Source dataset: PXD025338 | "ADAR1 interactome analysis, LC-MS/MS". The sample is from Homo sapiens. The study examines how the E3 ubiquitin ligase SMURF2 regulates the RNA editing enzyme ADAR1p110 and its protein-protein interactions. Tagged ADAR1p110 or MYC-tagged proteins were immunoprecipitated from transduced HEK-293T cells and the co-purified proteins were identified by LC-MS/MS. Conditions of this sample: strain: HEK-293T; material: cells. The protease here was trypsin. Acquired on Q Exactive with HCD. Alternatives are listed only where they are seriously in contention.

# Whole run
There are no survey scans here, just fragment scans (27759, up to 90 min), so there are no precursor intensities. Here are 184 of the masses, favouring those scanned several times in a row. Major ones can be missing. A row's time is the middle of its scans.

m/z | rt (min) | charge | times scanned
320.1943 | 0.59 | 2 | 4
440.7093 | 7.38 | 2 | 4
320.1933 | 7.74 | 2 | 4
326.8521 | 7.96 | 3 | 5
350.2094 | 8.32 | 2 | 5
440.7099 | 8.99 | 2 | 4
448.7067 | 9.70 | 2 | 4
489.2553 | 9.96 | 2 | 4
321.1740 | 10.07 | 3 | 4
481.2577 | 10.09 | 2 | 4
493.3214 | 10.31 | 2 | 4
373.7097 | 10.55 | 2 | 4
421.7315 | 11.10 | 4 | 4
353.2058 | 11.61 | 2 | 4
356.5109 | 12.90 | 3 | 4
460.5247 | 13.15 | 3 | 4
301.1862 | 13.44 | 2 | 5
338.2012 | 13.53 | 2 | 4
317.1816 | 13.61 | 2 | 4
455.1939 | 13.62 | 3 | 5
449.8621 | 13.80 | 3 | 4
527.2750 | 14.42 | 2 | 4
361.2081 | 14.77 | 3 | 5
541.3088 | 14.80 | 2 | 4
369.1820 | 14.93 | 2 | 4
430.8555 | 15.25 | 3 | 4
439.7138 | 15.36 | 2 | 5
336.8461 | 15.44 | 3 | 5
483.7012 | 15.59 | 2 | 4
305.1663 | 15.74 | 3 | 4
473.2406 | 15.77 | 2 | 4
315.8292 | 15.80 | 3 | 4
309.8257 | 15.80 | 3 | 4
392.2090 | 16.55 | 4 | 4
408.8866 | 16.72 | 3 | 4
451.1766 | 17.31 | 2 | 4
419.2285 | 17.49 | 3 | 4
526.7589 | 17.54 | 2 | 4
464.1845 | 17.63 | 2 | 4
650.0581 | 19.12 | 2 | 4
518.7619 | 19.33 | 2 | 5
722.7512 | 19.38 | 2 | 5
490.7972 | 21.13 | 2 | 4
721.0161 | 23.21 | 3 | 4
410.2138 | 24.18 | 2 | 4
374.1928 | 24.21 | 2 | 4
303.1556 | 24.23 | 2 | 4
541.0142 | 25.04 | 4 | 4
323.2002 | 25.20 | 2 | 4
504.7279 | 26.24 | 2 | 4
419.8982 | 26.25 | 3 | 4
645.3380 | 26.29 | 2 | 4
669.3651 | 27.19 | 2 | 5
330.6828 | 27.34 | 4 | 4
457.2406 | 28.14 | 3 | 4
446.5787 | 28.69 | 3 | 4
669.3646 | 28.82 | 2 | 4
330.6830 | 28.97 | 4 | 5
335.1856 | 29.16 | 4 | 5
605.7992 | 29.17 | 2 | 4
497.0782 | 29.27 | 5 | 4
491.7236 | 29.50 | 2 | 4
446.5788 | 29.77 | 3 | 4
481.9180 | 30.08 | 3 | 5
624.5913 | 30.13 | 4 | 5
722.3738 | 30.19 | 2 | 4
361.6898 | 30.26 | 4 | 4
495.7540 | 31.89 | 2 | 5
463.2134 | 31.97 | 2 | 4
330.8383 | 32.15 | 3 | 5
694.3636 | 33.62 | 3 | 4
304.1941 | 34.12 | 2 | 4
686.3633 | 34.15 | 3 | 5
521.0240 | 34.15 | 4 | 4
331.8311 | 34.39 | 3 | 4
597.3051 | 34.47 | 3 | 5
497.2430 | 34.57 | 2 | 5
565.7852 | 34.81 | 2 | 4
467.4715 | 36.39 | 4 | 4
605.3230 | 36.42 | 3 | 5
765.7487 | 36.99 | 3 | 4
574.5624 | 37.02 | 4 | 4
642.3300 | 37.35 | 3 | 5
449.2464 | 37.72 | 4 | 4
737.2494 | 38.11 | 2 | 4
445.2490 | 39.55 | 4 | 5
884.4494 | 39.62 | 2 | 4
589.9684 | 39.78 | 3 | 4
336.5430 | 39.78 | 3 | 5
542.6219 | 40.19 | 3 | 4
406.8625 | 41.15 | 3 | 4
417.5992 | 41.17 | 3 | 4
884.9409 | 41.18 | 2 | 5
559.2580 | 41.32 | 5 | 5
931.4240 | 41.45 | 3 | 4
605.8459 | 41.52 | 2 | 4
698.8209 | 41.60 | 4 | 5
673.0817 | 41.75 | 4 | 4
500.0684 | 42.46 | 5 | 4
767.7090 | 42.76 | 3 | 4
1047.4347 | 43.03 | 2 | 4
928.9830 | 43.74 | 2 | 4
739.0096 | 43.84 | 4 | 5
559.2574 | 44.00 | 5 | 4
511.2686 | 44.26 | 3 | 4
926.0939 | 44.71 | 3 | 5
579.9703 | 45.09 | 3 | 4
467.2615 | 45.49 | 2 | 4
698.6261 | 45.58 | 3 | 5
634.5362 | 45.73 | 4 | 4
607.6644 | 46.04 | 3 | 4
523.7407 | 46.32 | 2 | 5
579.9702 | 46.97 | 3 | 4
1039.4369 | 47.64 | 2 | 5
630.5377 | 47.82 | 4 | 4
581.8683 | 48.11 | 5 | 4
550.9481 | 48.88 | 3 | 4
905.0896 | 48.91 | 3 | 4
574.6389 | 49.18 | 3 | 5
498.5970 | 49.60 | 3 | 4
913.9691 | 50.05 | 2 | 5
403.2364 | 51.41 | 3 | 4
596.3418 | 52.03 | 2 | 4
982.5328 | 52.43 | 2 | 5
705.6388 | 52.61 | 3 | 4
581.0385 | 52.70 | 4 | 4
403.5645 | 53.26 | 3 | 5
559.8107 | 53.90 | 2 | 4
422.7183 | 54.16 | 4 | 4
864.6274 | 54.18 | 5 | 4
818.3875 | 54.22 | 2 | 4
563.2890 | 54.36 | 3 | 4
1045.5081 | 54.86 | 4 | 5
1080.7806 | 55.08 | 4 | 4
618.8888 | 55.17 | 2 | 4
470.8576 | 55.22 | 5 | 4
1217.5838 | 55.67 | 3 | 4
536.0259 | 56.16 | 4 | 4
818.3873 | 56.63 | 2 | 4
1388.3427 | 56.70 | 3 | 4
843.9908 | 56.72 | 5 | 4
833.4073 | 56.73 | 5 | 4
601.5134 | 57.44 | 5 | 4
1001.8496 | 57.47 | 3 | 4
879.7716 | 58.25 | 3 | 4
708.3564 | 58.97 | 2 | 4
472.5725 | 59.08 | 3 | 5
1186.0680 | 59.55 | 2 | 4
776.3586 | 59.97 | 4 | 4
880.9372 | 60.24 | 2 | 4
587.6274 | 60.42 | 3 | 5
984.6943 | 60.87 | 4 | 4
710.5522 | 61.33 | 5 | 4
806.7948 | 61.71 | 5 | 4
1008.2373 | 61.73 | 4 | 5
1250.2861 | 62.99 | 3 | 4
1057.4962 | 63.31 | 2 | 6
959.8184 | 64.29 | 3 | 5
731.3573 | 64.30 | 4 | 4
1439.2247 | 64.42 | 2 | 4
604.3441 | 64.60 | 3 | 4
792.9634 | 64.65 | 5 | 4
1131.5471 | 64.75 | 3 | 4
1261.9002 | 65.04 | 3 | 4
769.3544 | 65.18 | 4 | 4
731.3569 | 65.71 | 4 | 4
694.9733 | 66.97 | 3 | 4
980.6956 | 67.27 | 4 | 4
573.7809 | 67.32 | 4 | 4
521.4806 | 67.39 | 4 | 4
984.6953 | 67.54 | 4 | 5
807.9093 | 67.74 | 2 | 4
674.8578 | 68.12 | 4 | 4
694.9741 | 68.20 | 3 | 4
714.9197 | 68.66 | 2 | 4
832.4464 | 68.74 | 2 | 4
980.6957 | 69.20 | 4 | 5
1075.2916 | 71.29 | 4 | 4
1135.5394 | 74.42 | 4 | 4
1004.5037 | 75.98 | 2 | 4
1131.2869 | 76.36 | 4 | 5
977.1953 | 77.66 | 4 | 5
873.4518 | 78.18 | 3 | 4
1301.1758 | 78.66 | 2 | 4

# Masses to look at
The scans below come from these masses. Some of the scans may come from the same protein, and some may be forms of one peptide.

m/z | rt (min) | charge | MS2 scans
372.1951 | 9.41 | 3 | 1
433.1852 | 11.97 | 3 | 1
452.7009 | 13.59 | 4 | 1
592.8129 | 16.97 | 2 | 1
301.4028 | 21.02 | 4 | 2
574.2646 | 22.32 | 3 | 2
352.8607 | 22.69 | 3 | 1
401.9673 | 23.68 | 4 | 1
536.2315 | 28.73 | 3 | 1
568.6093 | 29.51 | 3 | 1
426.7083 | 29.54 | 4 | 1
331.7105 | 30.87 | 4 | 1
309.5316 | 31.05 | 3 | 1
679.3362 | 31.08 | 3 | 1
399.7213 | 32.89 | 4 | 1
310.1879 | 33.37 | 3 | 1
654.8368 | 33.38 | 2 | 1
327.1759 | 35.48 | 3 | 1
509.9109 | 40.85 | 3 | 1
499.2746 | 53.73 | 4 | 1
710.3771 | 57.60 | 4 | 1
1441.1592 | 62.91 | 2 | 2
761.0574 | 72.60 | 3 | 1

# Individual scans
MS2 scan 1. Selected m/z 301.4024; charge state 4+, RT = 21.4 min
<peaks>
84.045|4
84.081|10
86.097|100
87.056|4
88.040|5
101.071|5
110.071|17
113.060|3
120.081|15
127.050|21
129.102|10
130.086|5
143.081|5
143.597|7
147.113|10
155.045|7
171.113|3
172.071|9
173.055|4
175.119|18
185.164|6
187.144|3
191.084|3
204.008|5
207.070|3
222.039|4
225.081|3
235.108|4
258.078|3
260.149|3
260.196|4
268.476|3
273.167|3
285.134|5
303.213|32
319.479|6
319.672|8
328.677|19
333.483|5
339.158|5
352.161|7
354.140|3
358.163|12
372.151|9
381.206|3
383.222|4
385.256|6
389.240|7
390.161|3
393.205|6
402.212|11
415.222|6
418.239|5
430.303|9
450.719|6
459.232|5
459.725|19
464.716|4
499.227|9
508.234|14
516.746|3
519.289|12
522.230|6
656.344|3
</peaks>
Putative peptide: LGNDFHTN(+0.98)KR
Conf.: 99%
From: Small ribosomal subunit protein eS17 (RPS17, P08708)
Matched peaks: 84.08 = imm K-NH3; 86.10 = imm L/I; 87.06 = imm N; 88.04 = imm D; 110.07 = imm H; 120.08 = imm F; 143.60 = y2-NH3(2+); 171.11 = b2; 172.07 = internal GN; 175.12 = y1; 260.15 = y4(2+); 268.48 = y6(3+); 285.13 = internal FH; 303.21 = y2; 319.67 = y5-H2O(2+); 328.68 = y5(2+); 354.14 = internal HTN(+0.98); 393.21 = y6-H2O(2+); 402.21 = y6(2+); 418.24 = y3; 450.72 = y7-H2O(2+); 459.73 = y7(2+); 508.23 = y8-NH3(2+); 516.75 = y8(2+); 519.29 = y4; 656.34 = y5

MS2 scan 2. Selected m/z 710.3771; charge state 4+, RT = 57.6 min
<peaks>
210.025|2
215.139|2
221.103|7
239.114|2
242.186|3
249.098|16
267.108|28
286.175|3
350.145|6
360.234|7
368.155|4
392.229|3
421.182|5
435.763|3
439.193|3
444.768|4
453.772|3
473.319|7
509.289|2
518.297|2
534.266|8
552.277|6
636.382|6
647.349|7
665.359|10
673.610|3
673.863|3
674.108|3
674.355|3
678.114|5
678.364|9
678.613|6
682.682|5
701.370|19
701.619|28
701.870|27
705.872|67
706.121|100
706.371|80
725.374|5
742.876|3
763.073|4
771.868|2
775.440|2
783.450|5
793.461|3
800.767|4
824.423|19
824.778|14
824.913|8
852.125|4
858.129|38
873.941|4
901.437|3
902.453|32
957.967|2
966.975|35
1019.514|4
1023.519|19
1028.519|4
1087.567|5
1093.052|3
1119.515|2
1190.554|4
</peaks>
Putative peptide: unknown

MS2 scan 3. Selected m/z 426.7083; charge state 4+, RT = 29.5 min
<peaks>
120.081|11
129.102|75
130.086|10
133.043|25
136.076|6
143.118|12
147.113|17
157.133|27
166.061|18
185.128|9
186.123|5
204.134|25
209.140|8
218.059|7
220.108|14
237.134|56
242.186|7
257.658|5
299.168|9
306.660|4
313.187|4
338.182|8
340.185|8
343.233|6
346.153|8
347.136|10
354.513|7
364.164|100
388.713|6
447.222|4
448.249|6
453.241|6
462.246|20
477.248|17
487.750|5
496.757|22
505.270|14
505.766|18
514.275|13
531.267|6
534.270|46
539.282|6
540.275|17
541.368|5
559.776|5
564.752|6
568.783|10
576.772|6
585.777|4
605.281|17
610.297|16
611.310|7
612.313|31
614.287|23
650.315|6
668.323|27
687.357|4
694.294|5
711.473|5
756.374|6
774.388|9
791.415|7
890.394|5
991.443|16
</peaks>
Putative peptide: VHTGQRPFSC(+57.02)GIC(+57.02)GK
Conf.: 99%
From: Zinc finger protein 768 (ZNF768, Q9H5H4)
Matched peaks: 120.08 = imm F; 129.10 = y1-H2O; 130.09 = y1-NH3; 133.04 = imm C(cam); 147.11 = y1; 186.12 = y2-H2O; 204.13 = y2; 209.14 = a2; 218.06 = internal C(+57.02)G; 237.13 = b2; 338.18 = b3; 340.19 = b6(2+); 346.15 = y3-H2O; 347.14 = y3-NH3; 364.16 = y3; 388.71 = b7(2+); 453.24 = b8-H2O(2+); 462.25 = b8(2+); 477.25 = y4; 496.76 = b9-H2O(2+); 505.77 = b9(2+); 534.27 = y5; 576.77 = b10-H2O(2+); 585.78 = b10(2+); 605.28 = b11-H2O(2+); 614.29 = b11(2+); 694.29 = y6

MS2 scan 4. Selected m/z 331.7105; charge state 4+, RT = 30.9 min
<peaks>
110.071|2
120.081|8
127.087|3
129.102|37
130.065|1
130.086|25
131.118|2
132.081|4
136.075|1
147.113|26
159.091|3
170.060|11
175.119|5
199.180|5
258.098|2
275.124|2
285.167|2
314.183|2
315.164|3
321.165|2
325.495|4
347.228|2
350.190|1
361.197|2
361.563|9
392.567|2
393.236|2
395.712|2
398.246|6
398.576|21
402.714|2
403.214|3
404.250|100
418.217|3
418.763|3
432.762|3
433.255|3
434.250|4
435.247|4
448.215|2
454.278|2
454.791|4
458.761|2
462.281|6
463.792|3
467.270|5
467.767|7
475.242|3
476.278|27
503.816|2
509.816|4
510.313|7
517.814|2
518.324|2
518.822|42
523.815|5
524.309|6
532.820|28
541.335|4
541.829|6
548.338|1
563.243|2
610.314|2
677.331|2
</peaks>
Putative peptide: IQRGPVRGISIK
Conf.: 99%
From: Small ribosomal subunit protein eS17 (RPS17, P08708)
Matched peaks: 129.10 = y1-H2O; 130.09 = y1-NH3; 147.11 = y1; 285.17 = internal QR; 347.23 = y3; 361.56 = y10(3+); 398.25 = b3; 404.25 = b7(2+); 432.76 = b8(2+); 454.79 = y9-H2O(2+); 463.79 = y9(2+); 523.82 = b10-H2O(2+); 524.31 = b10-NH3(2+); 532.82 = b10(2+)

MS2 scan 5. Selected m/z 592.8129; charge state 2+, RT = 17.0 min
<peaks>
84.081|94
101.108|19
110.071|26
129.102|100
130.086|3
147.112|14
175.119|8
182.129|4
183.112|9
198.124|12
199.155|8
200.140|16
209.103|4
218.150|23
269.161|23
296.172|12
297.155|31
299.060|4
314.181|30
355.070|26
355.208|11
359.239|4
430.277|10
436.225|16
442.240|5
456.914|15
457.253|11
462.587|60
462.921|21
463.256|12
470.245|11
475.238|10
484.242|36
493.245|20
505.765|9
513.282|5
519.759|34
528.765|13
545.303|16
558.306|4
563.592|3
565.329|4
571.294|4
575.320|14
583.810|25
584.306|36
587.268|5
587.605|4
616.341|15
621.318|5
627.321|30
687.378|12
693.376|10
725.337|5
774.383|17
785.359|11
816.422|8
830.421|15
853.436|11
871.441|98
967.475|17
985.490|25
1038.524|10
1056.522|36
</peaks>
Putative peptide: KANPFGGASHAK
Conf.: 99%
From: Small ribosomal subunit protein uS12 (RPS23, P62266)
Matched peaks: 84.08 = imm K-NH3; 101.11 = a1; 110.07 = imm H; 129.10 = y1-H2O; 130.09 = y1-NH3; 147.11 = y1; 182.13 = b2-H2O; 183.11 = b2-NH3; 200.14 = b2; 209.10 = internal HA; 218.15 = y2; 296.17 = b3-H2O; 297.16 = b3-NH3; 314.18 = b3; 355.21 = y3; 436.23 = y9(2+); 442.24 = y4; 475.24 = b10-H2O(2+); 484.24 = b10(2+); 493.25 = y10(2+); 513.28 = y5; 519.76 = b11(2+); 528.77 = y11(2+); 558.31 = b5; 583.81 = p-H2O(2+); 584.31 = p-NH3(2+); 627.32 = y7; 774.38 = y8; 830.42 = b9; 853.44 = y9-H2O; 871.44 = y9; 967.48 = b10; 985.49 = y10; 1038.52 = b11; 1056.52 = y11

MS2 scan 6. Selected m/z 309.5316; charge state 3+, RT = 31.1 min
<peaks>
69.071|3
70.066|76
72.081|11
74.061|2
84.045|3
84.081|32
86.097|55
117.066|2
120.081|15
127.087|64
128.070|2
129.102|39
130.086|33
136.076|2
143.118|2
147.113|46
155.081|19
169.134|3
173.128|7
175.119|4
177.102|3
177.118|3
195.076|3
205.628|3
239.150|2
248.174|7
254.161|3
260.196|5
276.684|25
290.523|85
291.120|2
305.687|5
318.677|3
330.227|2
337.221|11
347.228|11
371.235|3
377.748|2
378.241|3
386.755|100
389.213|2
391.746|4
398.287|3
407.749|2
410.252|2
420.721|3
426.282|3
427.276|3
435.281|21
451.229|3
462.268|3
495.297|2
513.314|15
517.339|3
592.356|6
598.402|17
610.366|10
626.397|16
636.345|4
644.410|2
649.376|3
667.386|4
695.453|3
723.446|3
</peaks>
Relative to scan 4, this peptide measures about 397.24 Da lighter. Shared peaks include that scan's y1 and y3. Shifted by that mass, divided by the ion's charge: that scan's b7(2+) to 205.63 (b4(2+) here).
Putative peptide: GPVRGISIK
Conf.: 99%
From: Small ribosomal subunit protein eS17 (RPS17, P08708)
Matched peaks: 70.07 = imm P; 72.08 = imm V; 74.06 = y1(2+); 84.08 = imm K-NH3; 86.10 = imm L/I; 127.09 = a2; 129.10 = y1-H2O; 130.09 = y1-NH3; 147.11 = y1; 155.08 = b2; 205.63 = b4(2+); 260.20 = y2; 290.52 = y8(3+); 337.22 = y6(2+); 347.23 = y3; 377.75 = y7-H2O(2+); 378.24 = y7-NH3(2+); 386.76 = y7(2+); 410.25 = b4; 426.28 = internal VRGI; 435.28 = y8(2+); 517.34 = y5; 610.37 = internal PVRGIS; 649.38 = b7-H2O; 667.39 = b7

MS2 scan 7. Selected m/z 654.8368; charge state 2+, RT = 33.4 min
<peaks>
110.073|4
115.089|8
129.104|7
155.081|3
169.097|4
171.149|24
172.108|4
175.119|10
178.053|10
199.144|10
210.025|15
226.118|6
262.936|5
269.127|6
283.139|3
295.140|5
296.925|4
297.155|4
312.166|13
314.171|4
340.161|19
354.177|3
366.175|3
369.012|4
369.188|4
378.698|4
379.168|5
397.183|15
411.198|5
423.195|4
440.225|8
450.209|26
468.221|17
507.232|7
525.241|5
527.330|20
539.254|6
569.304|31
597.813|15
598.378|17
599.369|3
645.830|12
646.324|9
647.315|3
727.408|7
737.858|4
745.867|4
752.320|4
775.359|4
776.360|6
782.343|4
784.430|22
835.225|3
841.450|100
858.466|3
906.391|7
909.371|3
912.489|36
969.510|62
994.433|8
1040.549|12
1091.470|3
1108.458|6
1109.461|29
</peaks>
Putative peptide: GGGPAGAGGEAPAALR
Conf.: 99%
From: Exosome complex component MTR3 (EXOSC6, Q5RKV6)
Matched peaks: 155.08 = internal GP; 169.10 = internal PA; 175.12 = y1; 226.12 = internal GPA; 269.13 = b4; 283.14 = internal GGPA; 297.16 = internal PAGA; 312.17 = a5; 340.16 = b5; 354.18 = internal PAGAG; 369.19 = a6; 379.17 = b6-H2O; 397.18 = b6; 411.20 = internal PAGAGG; 440.23 = a7; 450.21 = b7-H2O; 468.22 = b7; 507.23 = b8-H2O; 525.24 = b8; 527.33 = y5; 569.30 = y13(2+); 597.81 = y14(2+); 645.83 = p-H2O(2+); 646.32 = p-NH3(2+); 727.41 = y7; 782.34 = b11; 784.43 = y8; 841.45 = y9; 912.49 = y10; 969.51 = y11; 1040.55 = y12

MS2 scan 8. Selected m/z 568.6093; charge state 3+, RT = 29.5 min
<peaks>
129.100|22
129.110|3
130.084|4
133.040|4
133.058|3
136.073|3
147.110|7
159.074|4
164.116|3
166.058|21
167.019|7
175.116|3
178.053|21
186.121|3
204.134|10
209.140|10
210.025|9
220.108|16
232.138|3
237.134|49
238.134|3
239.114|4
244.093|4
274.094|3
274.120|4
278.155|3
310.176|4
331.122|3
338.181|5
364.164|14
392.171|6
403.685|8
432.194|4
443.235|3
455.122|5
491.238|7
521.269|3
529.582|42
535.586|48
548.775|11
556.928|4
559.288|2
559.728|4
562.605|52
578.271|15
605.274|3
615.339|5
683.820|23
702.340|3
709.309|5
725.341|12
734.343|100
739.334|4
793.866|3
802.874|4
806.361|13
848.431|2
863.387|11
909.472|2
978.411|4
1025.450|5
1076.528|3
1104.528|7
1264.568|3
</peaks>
The same neutral mass as scan 3, in a different charge state and at about the same time. Shared peaks include scan 3's b2, b3, y1, y2 and y3.
Putative peptide: VHTGQRPFSC(+57.02)GIC(+57.02)GK
Conf.: 99%
From: Zinc finger protein 768 (ZNF768, Q9H5H4)
Matched peaks: 130.08 = y1-NH3; 147.11 = y1; 186.12 = y2-H2O; 204.13 = y2; 209.14 = a2; 237.13 = b2; 239.11 = internal HT; 274.12 = internal IC(+57.02); 338.18 = b3; 364.16 = y3; 443.24 = internal TGQR; 535.59 = y14(3+); 562.61 = p-H2O(3+); 683.82 = y12(2+); 725.34 = y13-H2O(2+); 734.34 = y13(2+); 793.87 = y14-H2O(2+); 802.87 = y14(2+); 1025.45 = y9

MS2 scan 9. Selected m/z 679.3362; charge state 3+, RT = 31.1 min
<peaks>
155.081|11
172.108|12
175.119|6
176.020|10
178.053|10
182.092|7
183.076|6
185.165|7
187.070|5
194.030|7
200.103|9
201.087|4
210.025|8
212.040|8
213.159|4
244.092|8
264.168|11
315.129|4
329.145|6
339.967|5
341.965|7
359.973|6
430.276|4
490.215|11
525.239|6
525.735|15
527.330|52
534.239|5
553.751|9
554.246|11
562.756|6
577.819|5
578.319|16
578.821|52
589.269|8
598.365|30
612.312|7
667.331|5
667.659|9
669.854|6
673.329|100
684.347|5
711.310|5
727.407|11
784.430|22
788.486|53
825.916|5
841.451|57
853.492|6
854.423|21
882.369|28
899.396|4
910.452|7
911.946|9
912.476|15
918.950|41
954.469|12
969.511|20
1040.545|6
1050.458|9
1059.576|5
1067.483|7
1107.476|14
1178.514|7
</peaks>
Against scan 7, this peptide measures about 727.33 Da heavier. Shared peaks include scan 7's y1, y5, y7, y8, y9, y11 and y12. Shifted by that mass: that scan's b5 to 1067.48 (b12 here).
Putative peptide: QAEGGERGGGPAGAGGEAPAALR
Conf.: 99%
From: Exosome complex component MTR3 (EXOSC6, Q5RKV6)
Matched peaks: 155.08 = internal GP; 172.11 = a2; 175.12 = y1; 182.09 = b2-H2O; 183.08 = b2-NH3; 187.07 = internal EG; 200.10 = b2; 201.09 = internal AE; 244.09 = internal EGG; 264.17 = y5(2+); 315.13 = internal AEGG; 329.15 = b3; 430.28 = y4; 490.22 = b11-NH3(2+); 525.24 = b12-H2O(2+); 525.74 = b12-NH3(2+); 527.33 = y5; 553.75 = b13-H2O(2+); 554.25 = b13-NH3(2+); 562.76 = b13(2+); 589.27 = b14-H2O(2+); 598.37 = y6; 673.33 = p-H2O(3+); 711.31 = b7-NH3; 727.41 = y7; 784.43 = y8; 825.92 = y19(2+); 841.45 = y9; 854.42 = y20(2+); 882.37 = b10-NH3; 899.40 = b10; 918.95 = y21(2+); 954.47 = y22(2+); 969.51 = y11; 1040.55 = y12; 1050.46 = b12-NH3; 1067.48 = b12; 1107.48 = b13-NH3; 1178.51 = b14-NH3

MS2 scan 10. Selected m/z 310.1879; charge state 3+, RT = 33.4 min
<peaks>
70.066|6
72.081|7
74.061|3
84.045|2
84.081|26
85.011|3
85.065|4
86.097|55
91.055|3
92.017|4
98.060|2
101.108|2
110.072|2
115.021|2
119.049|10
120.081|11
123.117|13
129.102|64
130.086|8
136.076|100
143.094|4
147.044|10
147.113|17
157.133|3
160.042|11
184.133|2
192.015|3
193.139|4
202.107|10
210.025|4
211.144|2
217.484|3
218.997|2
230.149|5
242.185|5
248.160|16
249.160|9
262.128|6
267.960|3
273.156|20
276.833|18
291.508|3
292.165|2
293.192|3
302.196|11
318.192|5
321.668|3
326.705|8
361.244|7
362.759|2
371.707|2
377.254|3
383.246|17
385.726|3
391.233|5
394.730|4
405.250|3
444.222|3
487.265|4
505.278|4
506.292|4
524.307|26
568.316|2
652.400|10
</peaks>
Putative peptide: YLKYLTK
Conf.: 99%
From: Large ribosomal subunit protein eL22 (RPL22, P35268) (or a close relative)
Matched peaks: 74.06 = y1(2+); 84.08 = imm K-NH3; 86.10 = imm L/I; 101.11 = imm K; 129.10 = y1-H2O; 130.09 = y1-NH3; 136.08 = imm Y; 147.11 = y1; 230.15 = y2-H2O; 242.19 = internal LK; 248.16 = y2; 249.16 = a2; 292.17 = internal KY; 318.19 = y5-NH3(2+); 326.71 = y5(2+); 361.24 = y3; 377.25 = a3; 383.25 = y6(2+); 405.25 = b3; 506.29 = y4-H2O; 524.31 = y4; 568.32 = b4; 652.40 = y5

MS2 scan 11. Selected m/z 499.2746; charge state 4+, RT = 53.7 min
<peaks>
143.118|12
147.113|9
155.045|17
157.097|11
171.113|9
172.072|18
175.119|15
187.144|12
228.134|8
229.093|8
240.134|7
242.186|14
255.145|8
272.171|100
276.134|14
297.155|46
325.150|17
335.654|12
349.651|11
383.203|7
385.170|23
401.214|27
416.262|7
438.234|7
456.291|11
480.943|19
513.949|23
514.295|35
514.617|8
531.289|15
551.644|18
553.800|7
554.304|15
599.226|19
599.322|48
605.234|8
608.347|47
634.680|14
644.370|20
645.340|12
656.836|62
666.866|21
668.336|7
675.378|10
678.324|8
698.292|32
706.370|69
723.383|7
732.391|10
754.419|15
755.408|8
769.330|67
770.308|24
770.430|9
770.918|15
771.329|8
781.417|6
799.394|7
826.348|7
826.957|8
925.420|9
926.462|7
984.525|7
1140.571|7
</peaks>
Putative peptide: GNGLIKVN(+0.98)GRPLEMIEPR
Conf.: 99%
From: Small ribosomal subunit protein uS9 (RPS16, P62249)
Matched peaks: 143.12 = internal GL-CO; 155.05 = b2-NH3; 171.11 = internal GL; 172.07 = b2; 175.12 = y1; 229.09 = b3; 242.19 = internal IK; 255.15 = y2-NH3; 272.17 = y2; 325.15 = b4-NH3; 383.20 = y3-H2O; 401.21 = y3; 438.23 = y11(3+); 513.95 = y13(3+); 514.30 = y4; 551.64 = y14(3+); 599.32 = y10(2+); 608.35 = y16(3+); 645.34 = y5; 656.84 = y11(2+); 666.87 = b13-NH3(2+); 675.38 = b13(2+); 706.37 = y12(2+); 732.39 = b14-NH3(2+); 770.43 = y13(2+); 826.96 = y14(2+); 984.53 = y8

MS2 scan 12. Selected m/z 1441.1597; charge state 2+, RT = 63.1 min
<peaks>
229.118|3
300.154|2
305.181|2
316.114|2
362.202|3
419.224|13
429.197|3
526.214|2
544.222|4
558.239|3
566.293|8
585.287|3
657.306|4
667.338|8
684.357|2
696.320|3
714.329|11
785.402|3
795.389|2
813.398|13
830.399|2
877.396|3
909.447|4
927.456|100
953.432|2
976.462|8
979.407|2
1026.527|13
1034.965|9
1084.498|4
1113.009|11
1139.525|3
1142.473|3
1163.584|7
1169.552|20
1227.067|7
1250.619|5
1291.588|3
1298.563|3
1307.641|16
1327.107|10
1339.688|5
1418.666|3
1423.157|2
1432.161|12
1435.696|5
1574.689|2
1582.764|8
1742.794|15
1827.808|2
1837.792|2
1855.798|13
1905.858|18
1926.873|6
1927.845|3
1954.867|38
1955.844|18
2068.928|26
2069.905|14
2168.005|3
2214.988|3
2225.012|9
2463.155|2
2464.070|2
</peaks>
Putative peptide: VEAEDVGVYYC(+57.02)AN(+0.98)LQELPYTFGGGTK
Conf.: 60%
Next best: VEAEDVGVYYC(+57.02)ANLQ(+0.98)ELPYTFGGGTK (20%)
The doubt is over which residue is modified.
Matched peaks for the first candidate: 229.12 = b2; 300.15 = b3; 305.18 = y3; 316.11 = internal AED; 362.20 = y4; 419.22 = y5; 429.20 = b4; 526.21 = b5-H2O; 544.22 = b5; 566.29 = y6; 667.34 = y7; 830.40 = y8; 909.45 = y9-H2O; 927.46 = y9; 1169.55 = y21(2+); 1227.07 = y22(2+); 1291.59 = y23(2+); 1327.11 = y24(2+); 1432.16 = p-H2O(2+); 1926.87 = a17; 1954.87 = b17; 2214.99 = b19

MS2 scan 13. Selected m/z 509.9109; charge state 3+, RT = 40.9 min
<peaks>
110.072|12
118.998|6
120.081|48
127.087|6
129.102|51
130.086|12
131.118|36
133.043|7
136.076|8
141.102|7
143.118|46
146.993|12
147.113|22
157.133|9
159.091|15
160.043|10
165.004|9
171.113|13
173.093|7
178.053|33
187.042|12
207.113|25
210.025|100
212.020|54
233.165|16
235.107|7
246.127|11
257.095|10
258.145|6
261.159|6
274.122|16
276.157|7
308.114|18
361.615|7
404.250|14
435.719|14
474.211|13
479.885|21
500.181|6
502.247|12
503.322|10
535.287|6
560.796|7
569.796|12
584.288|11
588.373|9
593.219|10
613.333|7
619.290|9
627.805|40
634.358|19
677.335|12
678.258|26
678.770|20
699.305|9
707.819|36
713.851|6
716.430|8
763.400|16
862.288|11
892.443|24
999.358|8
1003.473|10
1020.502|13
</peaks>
Putative peptide: LC(+57.02)SFQEEMVKEK
Conf.: 99%
From: Hyaluronan mediated motility receptor (HMMR, O75330)
Matched peaks: 120.08 = imm F; 129.10 = y1-H2O; 130.09 = y1-NH3; 133.04 = imm C(cam); 147.11 = y1; 246.13 = a2; 258.15 = y2-H2O; 274.12 = b2; 276.16 = y2; 404.25 = y3; 503.32 = y4; 584.29 = y9(2+); 619.29 = y10-NH3(2+); 627.81 = y10(2+); 634.36 = y5; 699.31 = y11-NH3(2+); 707.82 = y11(2+); 763.40 = y6; 892.44 = y7; 1003.47 = y8-NH3; 1020.50 = y8

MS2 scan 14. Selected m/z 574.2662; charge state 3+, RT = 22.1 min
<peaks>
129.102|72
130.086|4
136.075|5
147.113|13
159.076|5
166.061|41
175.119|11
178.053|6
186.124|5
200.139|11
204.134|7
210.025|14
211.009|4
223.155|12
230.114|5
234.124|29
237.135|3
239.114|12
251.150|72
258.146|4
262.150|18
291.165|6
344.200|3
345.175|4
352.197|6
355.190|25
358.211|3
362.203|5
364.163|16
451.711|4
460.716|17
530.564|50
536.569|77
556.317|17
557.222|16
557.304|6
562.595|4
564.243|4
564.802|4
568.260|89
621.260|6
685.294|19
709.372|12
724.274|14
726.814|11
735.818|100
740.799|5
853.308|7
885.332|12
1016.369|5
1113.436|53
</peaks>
Putative peptide: IHTGAKPYEC(+57.02)AEC(+57.02)GK
Conf.: 99%
From: Zinc finger protein 184 (ZNF184, Q99676)
Matched peaks: 129.10 = y1-H2O; 130.09 = y1-NH3; 136.08 = imm Y; 147.11 = y1; 159.08 = internal TG; 186.12 = y2-H2O; 200.14 = internal AK; 204.13 = y2; 223.16 = a2; 230.11 = internal TGA; 239.11 = internal HT; 251.15 = b2; 344.20 = b7-H2O(2+); 352.20 = b3; 364.16 = y3; 536.57 = y14(3+); 557.22 = y9(2+); 564.24 = y5; 568.26 = p-H2O(3+); 621.26 = y10(2+); 685.29 = y12(2+); 724.27 = y6; 726.81 = y13-H2O(2+); 735.82 = y13(2+); 853.31 = y7; 1016.37 = y8; 1113.44 = y9

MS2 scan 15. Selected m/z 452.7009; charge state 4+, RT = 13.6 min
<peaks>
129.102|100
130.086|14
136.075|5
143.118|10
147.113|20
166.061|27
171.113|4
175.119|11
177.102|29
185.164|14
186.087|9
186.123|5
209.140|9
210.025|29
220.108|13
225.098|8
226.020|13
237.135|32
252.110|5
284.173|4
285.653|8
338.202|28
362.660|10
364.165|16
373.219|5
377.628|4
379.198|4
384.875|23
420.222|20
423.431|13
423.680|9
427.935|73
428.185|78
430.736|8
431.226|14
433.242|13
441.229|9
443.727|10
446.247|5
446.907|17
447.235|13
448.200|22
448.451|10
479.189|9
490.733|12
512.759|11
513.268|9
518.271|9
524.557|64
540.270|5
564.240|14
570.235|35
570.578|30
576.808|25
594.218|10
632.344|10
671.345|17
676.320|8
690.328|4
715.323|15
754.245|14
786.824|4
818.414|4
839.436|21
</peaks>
Putative peptide: VHSGERPYKC(+57.02)DDC(+57.02)GK
Conf.: 99%
From: Zinc finger protein 768 (ZNF768, Q9H5H4)
Matched peaks: 129.10 = y1-H2O; 130.09 = y1-NH3; 136.08 = imm Y; 147.11 = y1; 186.12 = y2-H2O; 209.14 = a2; 237.14 = b2; 364.17 = y3; 377.63 = y6(2+); 427.94 = y14(4+); 428.19 = y14(4+)+i; 448.20 = p-H2O(4+); 448.45 = p-H2O(4+)+i; 479.19 = y4; 524.56 = y13(3+); 594.22 = y5; 754.25 = y6

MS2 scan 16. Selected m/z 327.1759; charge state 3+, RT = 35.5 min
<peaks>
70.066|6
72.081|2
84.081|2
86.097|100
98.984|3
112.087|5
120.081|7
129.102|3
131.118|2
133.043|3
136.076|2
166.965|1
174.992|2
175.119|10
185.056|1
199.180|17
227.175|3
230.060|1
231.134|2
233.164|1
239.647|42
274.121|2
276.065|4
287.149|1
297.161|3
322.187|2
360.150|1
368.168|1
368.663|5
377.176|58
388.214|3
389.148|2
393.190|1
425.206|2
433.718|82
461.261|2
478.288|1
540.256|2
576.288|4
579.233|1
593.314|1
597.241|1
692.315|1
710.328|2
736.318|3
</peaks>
Putative peptide: LLC(+57.02)DFRR
Conf.: 99%
From: Exosome complex component MTR3 (EXOSC6, Q5RKV6)
Matched peaks: 86.10 = imm L/I; 112.09 = imm R-NH3; 120.08 = imm F; 133.04 = imm C(cam); 175.12 = y1; 199.18 = a2; 227.18 = b2; 231.13 = y3-NH3(2+); 239.65 = y3(2+); 274.12 = internal LC(+57.02); 276.07 = internal C(+57.02)D; 297.16 = y4(2+); 368.17 = y5-H2O(2+); 368.66 = y5-NH3(2+); 377.18 = y5(2+); 389.15 = internal LC(+57.02)D; 425.21 = y6-NH3(2+); 433.72 = y6(2+); 461.26 = y3-NH3; 478.29 = y3; 576.29 = y4-NH3; 579.23 = internal C(+57.02)DFR; 593.31 = y4; 736.32 = y5-NH3

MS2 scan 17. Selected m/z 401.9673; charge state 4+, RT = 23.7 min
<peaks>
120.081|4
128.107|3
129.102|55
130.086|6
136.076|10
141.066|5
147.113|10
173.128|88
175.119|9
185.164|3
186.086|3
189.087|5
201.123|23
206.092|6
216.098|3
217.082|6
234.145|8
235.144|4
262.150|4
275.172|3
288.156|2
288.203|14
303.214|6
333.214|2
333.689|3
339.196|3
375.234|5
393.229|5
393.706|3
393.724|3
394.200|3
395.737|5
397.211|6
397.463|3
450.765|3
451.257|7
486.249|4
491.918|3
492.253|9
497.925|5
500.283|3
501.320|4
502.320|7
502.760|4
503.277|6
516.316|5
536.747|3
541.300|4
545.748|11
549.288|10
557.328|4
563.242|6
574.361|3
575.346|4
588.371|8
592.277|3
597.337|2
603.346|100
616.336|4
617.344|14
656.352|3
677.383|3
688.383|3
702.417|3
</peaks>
Putative peptide: LKDENSQLKSEVSK
Conf.: 90%
From: Hyaluronan mediated motility receptor (HMMR, O75330)
Matched peaks: 129.10 = y1-H2O; 130.09 = y1-NH3; 147.11 = y1; 234.15 = y2; 333.21 = y3; 339.20 = y6(2+); 395.74 = y7(2+); 397.46 = p-H2O(4+); 450.77 = y8-H2O(2+); 451.26 = y8-NH3(2+); 486.25 = b4; 497.93 = y13(3+); 503.28 = y9(2+); 549.29 = y5; 677.38 = y6

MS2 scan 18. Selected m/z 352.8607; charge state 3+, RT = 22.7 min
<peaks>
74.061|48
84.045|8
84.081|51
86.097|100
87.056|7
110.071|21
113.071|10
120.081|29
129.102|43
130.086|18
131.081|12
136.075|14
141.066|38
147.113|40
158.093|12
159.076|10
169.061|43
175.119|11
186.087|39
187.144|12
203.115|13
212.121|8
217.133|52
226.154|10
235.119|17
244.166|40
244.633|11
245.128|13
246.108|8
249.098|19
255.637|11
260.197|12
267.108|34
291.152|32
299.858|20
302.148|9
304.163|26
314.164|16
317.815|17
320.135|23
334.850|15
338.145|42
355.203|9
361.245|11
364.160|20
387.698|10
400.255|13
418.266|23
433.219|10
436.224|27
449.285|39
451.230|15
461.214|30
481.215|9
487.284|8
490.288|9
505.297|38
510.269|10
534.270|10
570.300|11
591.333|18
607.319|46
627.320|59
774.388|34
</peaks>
Putative peptide: EHALTSGTIK
Conf.: 99%
From: Elongin-C (ELOC, Q15369)
Matched peaks: 74.06 = y1(2+); 84.05 = imm E-H2O; 84.08 = imm K-NH3; 86.10 = imm L/I; 110.07 = imm H; 129.10 = y1-H2O; 130.09 = y1-NH3; 147.11 = y1; 246.11 = internal TSG; 249.10 = b2-H2O; 260.20 = y2; 267.11 = b2; 320.14 = b3-H2O; 338.15 = b3; 361.25 = y3; 400.26 = y4-H2O; 418.27 = y4; 433.22 = b4-H2O; 451.23 = b4; 487.28 = y5-H2O; 505.30 = y5; 534.27 = b5-H2O

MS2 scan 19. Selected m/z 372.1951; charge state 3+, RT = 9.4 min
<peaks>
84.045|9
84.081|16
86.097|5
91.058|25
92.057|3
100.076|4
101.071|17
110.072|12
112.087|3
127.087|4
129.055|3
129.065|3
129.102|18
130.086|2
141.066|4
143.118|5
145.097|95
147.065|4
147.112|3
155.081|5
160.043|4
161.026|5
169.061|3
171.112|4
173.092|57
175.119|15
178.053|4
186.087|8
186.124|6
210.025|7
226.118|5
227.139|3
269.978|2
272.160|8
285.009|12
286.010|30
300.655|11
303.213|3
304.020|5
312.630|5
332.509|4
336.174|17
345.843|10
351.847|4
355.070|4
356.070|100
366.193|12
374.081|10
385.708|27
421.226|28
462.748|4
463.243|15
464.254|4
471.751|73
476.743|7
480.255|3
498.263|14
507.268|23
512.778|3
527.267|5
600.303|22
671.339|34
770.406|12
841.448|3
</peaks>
Putative peptide: TATAVAHC(+57.02)KR
Conf.: 90%
From: Small ribosomal subunit protein uS9 (RPS16, P62249)
Matched peaks: 84.08 = imm K-NH3; 110.07 = imm H; 112.09 = imm R-NH3; 143.12 = internal AV-CO; 145.10 = a2; 155.08 = b2-H2O; 171.11 = internal AV; 173.09 = b2; 175.12 = y1; 272.16 = internal TAV; 300.66 = y4(2+); 303.21 = y2; 336.17 = y5(2+); 366.19 = p-H2O(3+); 385.71 = y6(2+); 421.23 = y7(2+); 462.75 = y8-H2O(2+); 463.24 = y3; 471.75 = y8(2+); 498.26 = y9-H2O(2+); 507.27 = y9(2+); 600.30 = y4; 671.34 = y5; 770.41 = y6; 841.45 = y7

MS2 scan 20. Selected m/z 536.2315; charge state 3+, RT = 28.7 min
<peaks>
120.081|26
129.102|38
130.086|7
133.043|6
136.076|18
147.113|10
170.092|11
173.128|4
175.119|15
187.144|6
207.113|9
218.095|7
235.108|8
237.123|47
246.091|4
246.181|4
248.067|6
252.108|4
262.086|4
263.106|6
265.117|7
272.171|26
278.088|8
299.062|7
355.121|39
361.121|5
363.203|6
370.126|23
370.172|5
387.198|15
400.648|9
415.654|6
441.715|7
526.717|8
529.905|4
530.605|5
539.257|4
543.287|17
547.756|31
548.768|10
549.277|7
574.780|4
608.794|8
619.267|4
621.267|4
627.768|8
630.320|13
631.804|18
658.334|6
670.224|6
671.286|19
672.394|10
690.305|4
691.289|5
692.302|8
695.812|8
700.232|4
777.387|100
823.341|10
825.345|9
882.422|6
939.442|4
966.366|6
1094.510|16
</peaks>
Putative peptide: TYSC(+57.02)PDC(+57.02)GKTFNR isolated at M+1
Conf.: 75%
From: Zinc finger protein 768 (ZNF768, Q9H5H4), if the peptide is right
Matched peaks: 120.08 = imm F; 133.04 = imm C(cam); 136.08 = imm Y; 175.12 = y1; 237.12 = a2; 265.12 = b2; 441.72 = y7(2+); 547.76 = y9(2+); 627.77 = y10(2+); 671.29 = y11(2+); 882.42 = y7; 1094.51 = y9

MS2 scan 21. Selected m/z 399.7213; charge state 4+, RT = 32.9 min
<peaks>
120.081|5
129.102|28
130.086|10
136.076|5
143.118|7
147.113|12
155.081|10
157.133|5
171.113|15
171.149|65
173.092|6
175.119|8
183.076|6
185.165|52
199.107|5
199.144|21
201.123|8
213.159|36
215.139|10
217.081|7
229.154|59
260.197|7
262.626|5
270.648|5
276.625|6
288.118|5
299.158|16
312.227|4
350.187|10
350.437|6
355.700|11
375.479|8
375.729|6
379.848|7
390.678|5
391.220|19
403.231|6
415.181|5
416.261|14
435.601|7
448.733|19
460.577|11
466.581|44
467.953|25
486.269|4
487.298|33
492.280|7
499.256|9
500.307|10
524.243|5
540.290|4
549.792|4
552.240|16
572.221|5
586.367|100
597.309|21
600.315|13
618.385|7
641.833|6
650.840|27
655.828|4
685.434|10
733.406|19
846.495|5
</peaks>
Putative peptide: VVPTTDHIDTEKLK
Conf.: 99%
From: TIP41-like protein (TIPRL, O75663)
Matched peaks: 129.10 = y1-H2O; 130.09 = y1-NH3; 147.11 = y1; 171.15 = a2; 199.14 = b2; 260.20 = y2; 350.19 = y12(4+); 350.44 = y12(4+)+i; 415.18 = internal PTTD; 466.58 = y12(3+); 492.28 = y8(2+); 500.31 = y4-NH3; 549.79 = y9(2+); 552.24 = internal PTTDH; 600.32 = y10(2+); 618.39 = y5; 641.83 = y11-H2O(2+); 650.84 = y11(2+); 733.41 = y6; 846.50 = y7

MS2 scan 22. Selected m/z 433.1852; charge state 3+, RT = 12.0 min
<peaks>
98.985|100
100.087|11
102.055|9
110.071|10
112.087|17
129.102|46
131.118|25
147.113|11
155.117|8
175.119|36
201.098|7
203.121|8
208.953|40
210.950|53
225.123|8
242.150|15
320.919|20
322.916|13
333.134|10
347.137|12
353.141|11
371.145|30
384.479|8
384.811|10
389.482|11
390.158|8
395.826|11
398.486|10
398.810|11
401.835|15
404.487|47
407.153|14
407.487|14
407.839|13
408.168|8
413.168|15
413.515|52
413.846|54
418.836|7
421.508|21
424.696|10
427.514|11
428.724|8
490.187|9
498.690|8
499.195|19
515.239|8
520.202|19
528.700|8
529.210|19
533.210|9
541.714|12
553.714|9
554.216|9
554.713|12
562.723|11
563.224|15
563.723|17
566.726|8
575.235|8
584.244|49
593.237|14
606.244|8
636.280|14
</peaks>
Putative peptide: unassigned

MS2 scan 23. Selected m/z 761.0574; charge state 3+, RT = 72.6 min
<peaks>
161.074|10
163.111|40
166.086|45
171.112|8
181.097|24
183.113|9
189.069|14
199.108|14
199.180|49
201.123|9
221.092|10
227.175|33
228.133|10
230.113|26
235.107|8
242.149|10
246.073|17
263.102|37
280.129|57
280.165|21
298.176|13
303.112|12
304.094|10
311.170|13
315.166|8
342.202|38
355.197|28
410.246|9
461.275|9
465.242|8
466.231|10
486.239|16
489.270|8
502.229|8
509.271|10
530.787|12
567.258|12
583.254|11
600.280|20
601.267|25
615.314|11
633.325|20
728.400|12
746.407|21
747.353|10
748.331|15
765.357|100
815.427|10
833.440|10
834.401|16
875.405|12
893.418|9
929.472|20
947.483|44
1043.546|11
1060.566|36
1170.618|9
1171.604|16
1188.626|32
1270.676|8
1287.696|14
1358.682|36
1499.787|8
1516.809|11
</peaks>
Putative peptide: LLDFGSLSNLQVTQPTVGMNF
Conf.: 99%
From: Small ribosomal subunit protein eS17 (RPS17, P08708)
Matched peaks: 161.07 = internal GM-CO; 166.09 = y1; 171.11 = internal PT-CO; 181.10 = internal PT-H2O; 183.11 = internal SL-H2O; 189.07 = internal GM; 199.11 = internal PT; 199.18 = a2; 201.12 = internal SL; 227.18 = b2; 228.13 = internal NL; 230.11 = internal TQ; 242.15 = internal LQ; 263.10 = y2-NH3; 280.13 = y2; 280.17 = internal PTV-H2O; 298.18 = internal PTV; 303.11 = internal GMN; 315.17 = internal LSN; 342.20 = b3; 355.20 = internal PTVG; 461.28 = a4; 486.24 = internal PTVGM; 489.27 = b4; 567.26 = y5; 600.28 = internal PTVGMN; 615.31 = b6-H2O; 633.33 = b6; 728.40 = b7-H2O; 746.41 = b7; 747.35 = y7-H2O; 748.33 = y7-NH3; 765.36 = y7; 815.43 = b8-H2O; 833.44 = b8; 875.41 = y8-H2O; 893.42 = y8; 929.47 = b9-H2O; 947.48 = b9; 1043.55 = b10-NH3; 1060.57 = b10; 1170.62 = b11-H2O; 1171.60 = b11-NH3; 1188.63 = b11; 1270.68 = b12-NH3; 1287.70 = b12; 1516.81 = b14

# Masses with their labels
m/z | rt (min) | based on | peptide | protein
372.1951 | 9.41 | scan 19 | TATAVAHC(+57.02)KR | RPS16
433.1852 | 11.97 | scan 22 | no label | -
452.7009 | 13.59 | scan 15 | VHSGERPYKC(+57.02)DDC(+57.02)GK | ZNF768
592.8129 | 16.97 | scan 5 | KANPFGGASHAK | RPS23
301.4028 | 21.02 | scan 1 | LGNDFHTN(+0.98)KR | RPS17
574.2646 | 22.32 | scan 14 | IHTGAKPYEC(+57.02)AEC(+57.02)GK | ZNF184
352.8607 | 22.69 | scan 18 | EHALTSGTIK | ELOC
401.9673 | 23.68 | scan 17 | LKDENSQLKSEVSK | HMMR
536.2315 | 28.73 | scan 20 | TYSC(+57.02)PDC(+57.02)GKTFNR isolated at M+1 (uncertain) | ZNF768, if the peptide is right
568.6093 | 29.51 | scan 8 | VHTGQRPFSC(+57.02)GIC(+57.02)GK | ZNF768
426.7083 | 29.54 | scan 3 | VHTGQRPFSC(+57.02)GIC(+57.02)GK | ZNF768
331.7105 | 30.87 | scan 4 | IQRGPVRGISIK | RPS17
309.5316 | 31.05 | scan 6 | GPVRGISIK | RPS17
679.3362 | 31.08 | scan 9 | QAEGGERGGGPAGAGGEAPAALR | EXOSC6
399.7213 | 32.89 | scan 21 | VVPTTDHIDTEKLK | TIPRL
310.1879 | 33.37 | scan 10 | YLKYLTK | RPL22 (or a close relative)
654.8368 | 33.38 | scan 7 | GGGPAGAGGEAPAALR | EXOSC6
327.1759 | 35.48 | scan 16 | LLC(+57.02)DFRR | EXOSC6
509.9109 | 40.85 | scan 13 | LC(+57.02)SFQEEMVKEK | HMMR
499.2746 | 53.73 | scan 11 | GNGLIKVN(+0.98)GRPLEMIEPR | RPS16
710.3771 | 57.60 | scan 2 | no label | -
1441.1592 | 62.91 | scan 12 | VEAEDVGVYYC(+57.02)AN(+0.98)LQELPYTFGGGTK (uncertain) | -
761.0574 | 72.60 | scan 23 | LLDFGSLSNLQVTQPTVGMNF | RPS17

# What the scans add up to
- Scans 1, 4, 6 and 23: 4 peptides of Small ribosomal subunit protein eS17 (RPS17, P08708). These scans cover residues 24-33, 61-72 and 108-128 of its 135 residues.
- Scans 3, 8 and 15: 2 peptides of Zinc finger protein 768 (ZNF768, Q9H5H4). These scans cover residues 394-408 and 506-520 of its 540 residues. Scan 20 may belong here too.
- Scans 7, 9 and 16: 3 peptides of Exosome complex component MTR3 (EXOSC6, Q5RKV6). These scans cover residues 71-93 and 96-102 of its 272 residues.
- Scans 11 and 19: 2 peptides of Small ribosomal subunit protein uS9 (RPS16, P62249). These scans cover residues 18-45 of its 146 residues.
- Scans 13 and 17: 2 peptides of Hyaluronan mediated motility receptor (HMMR, O75330). These scans cover residues 360-371 and 644-657 of its 724 residues.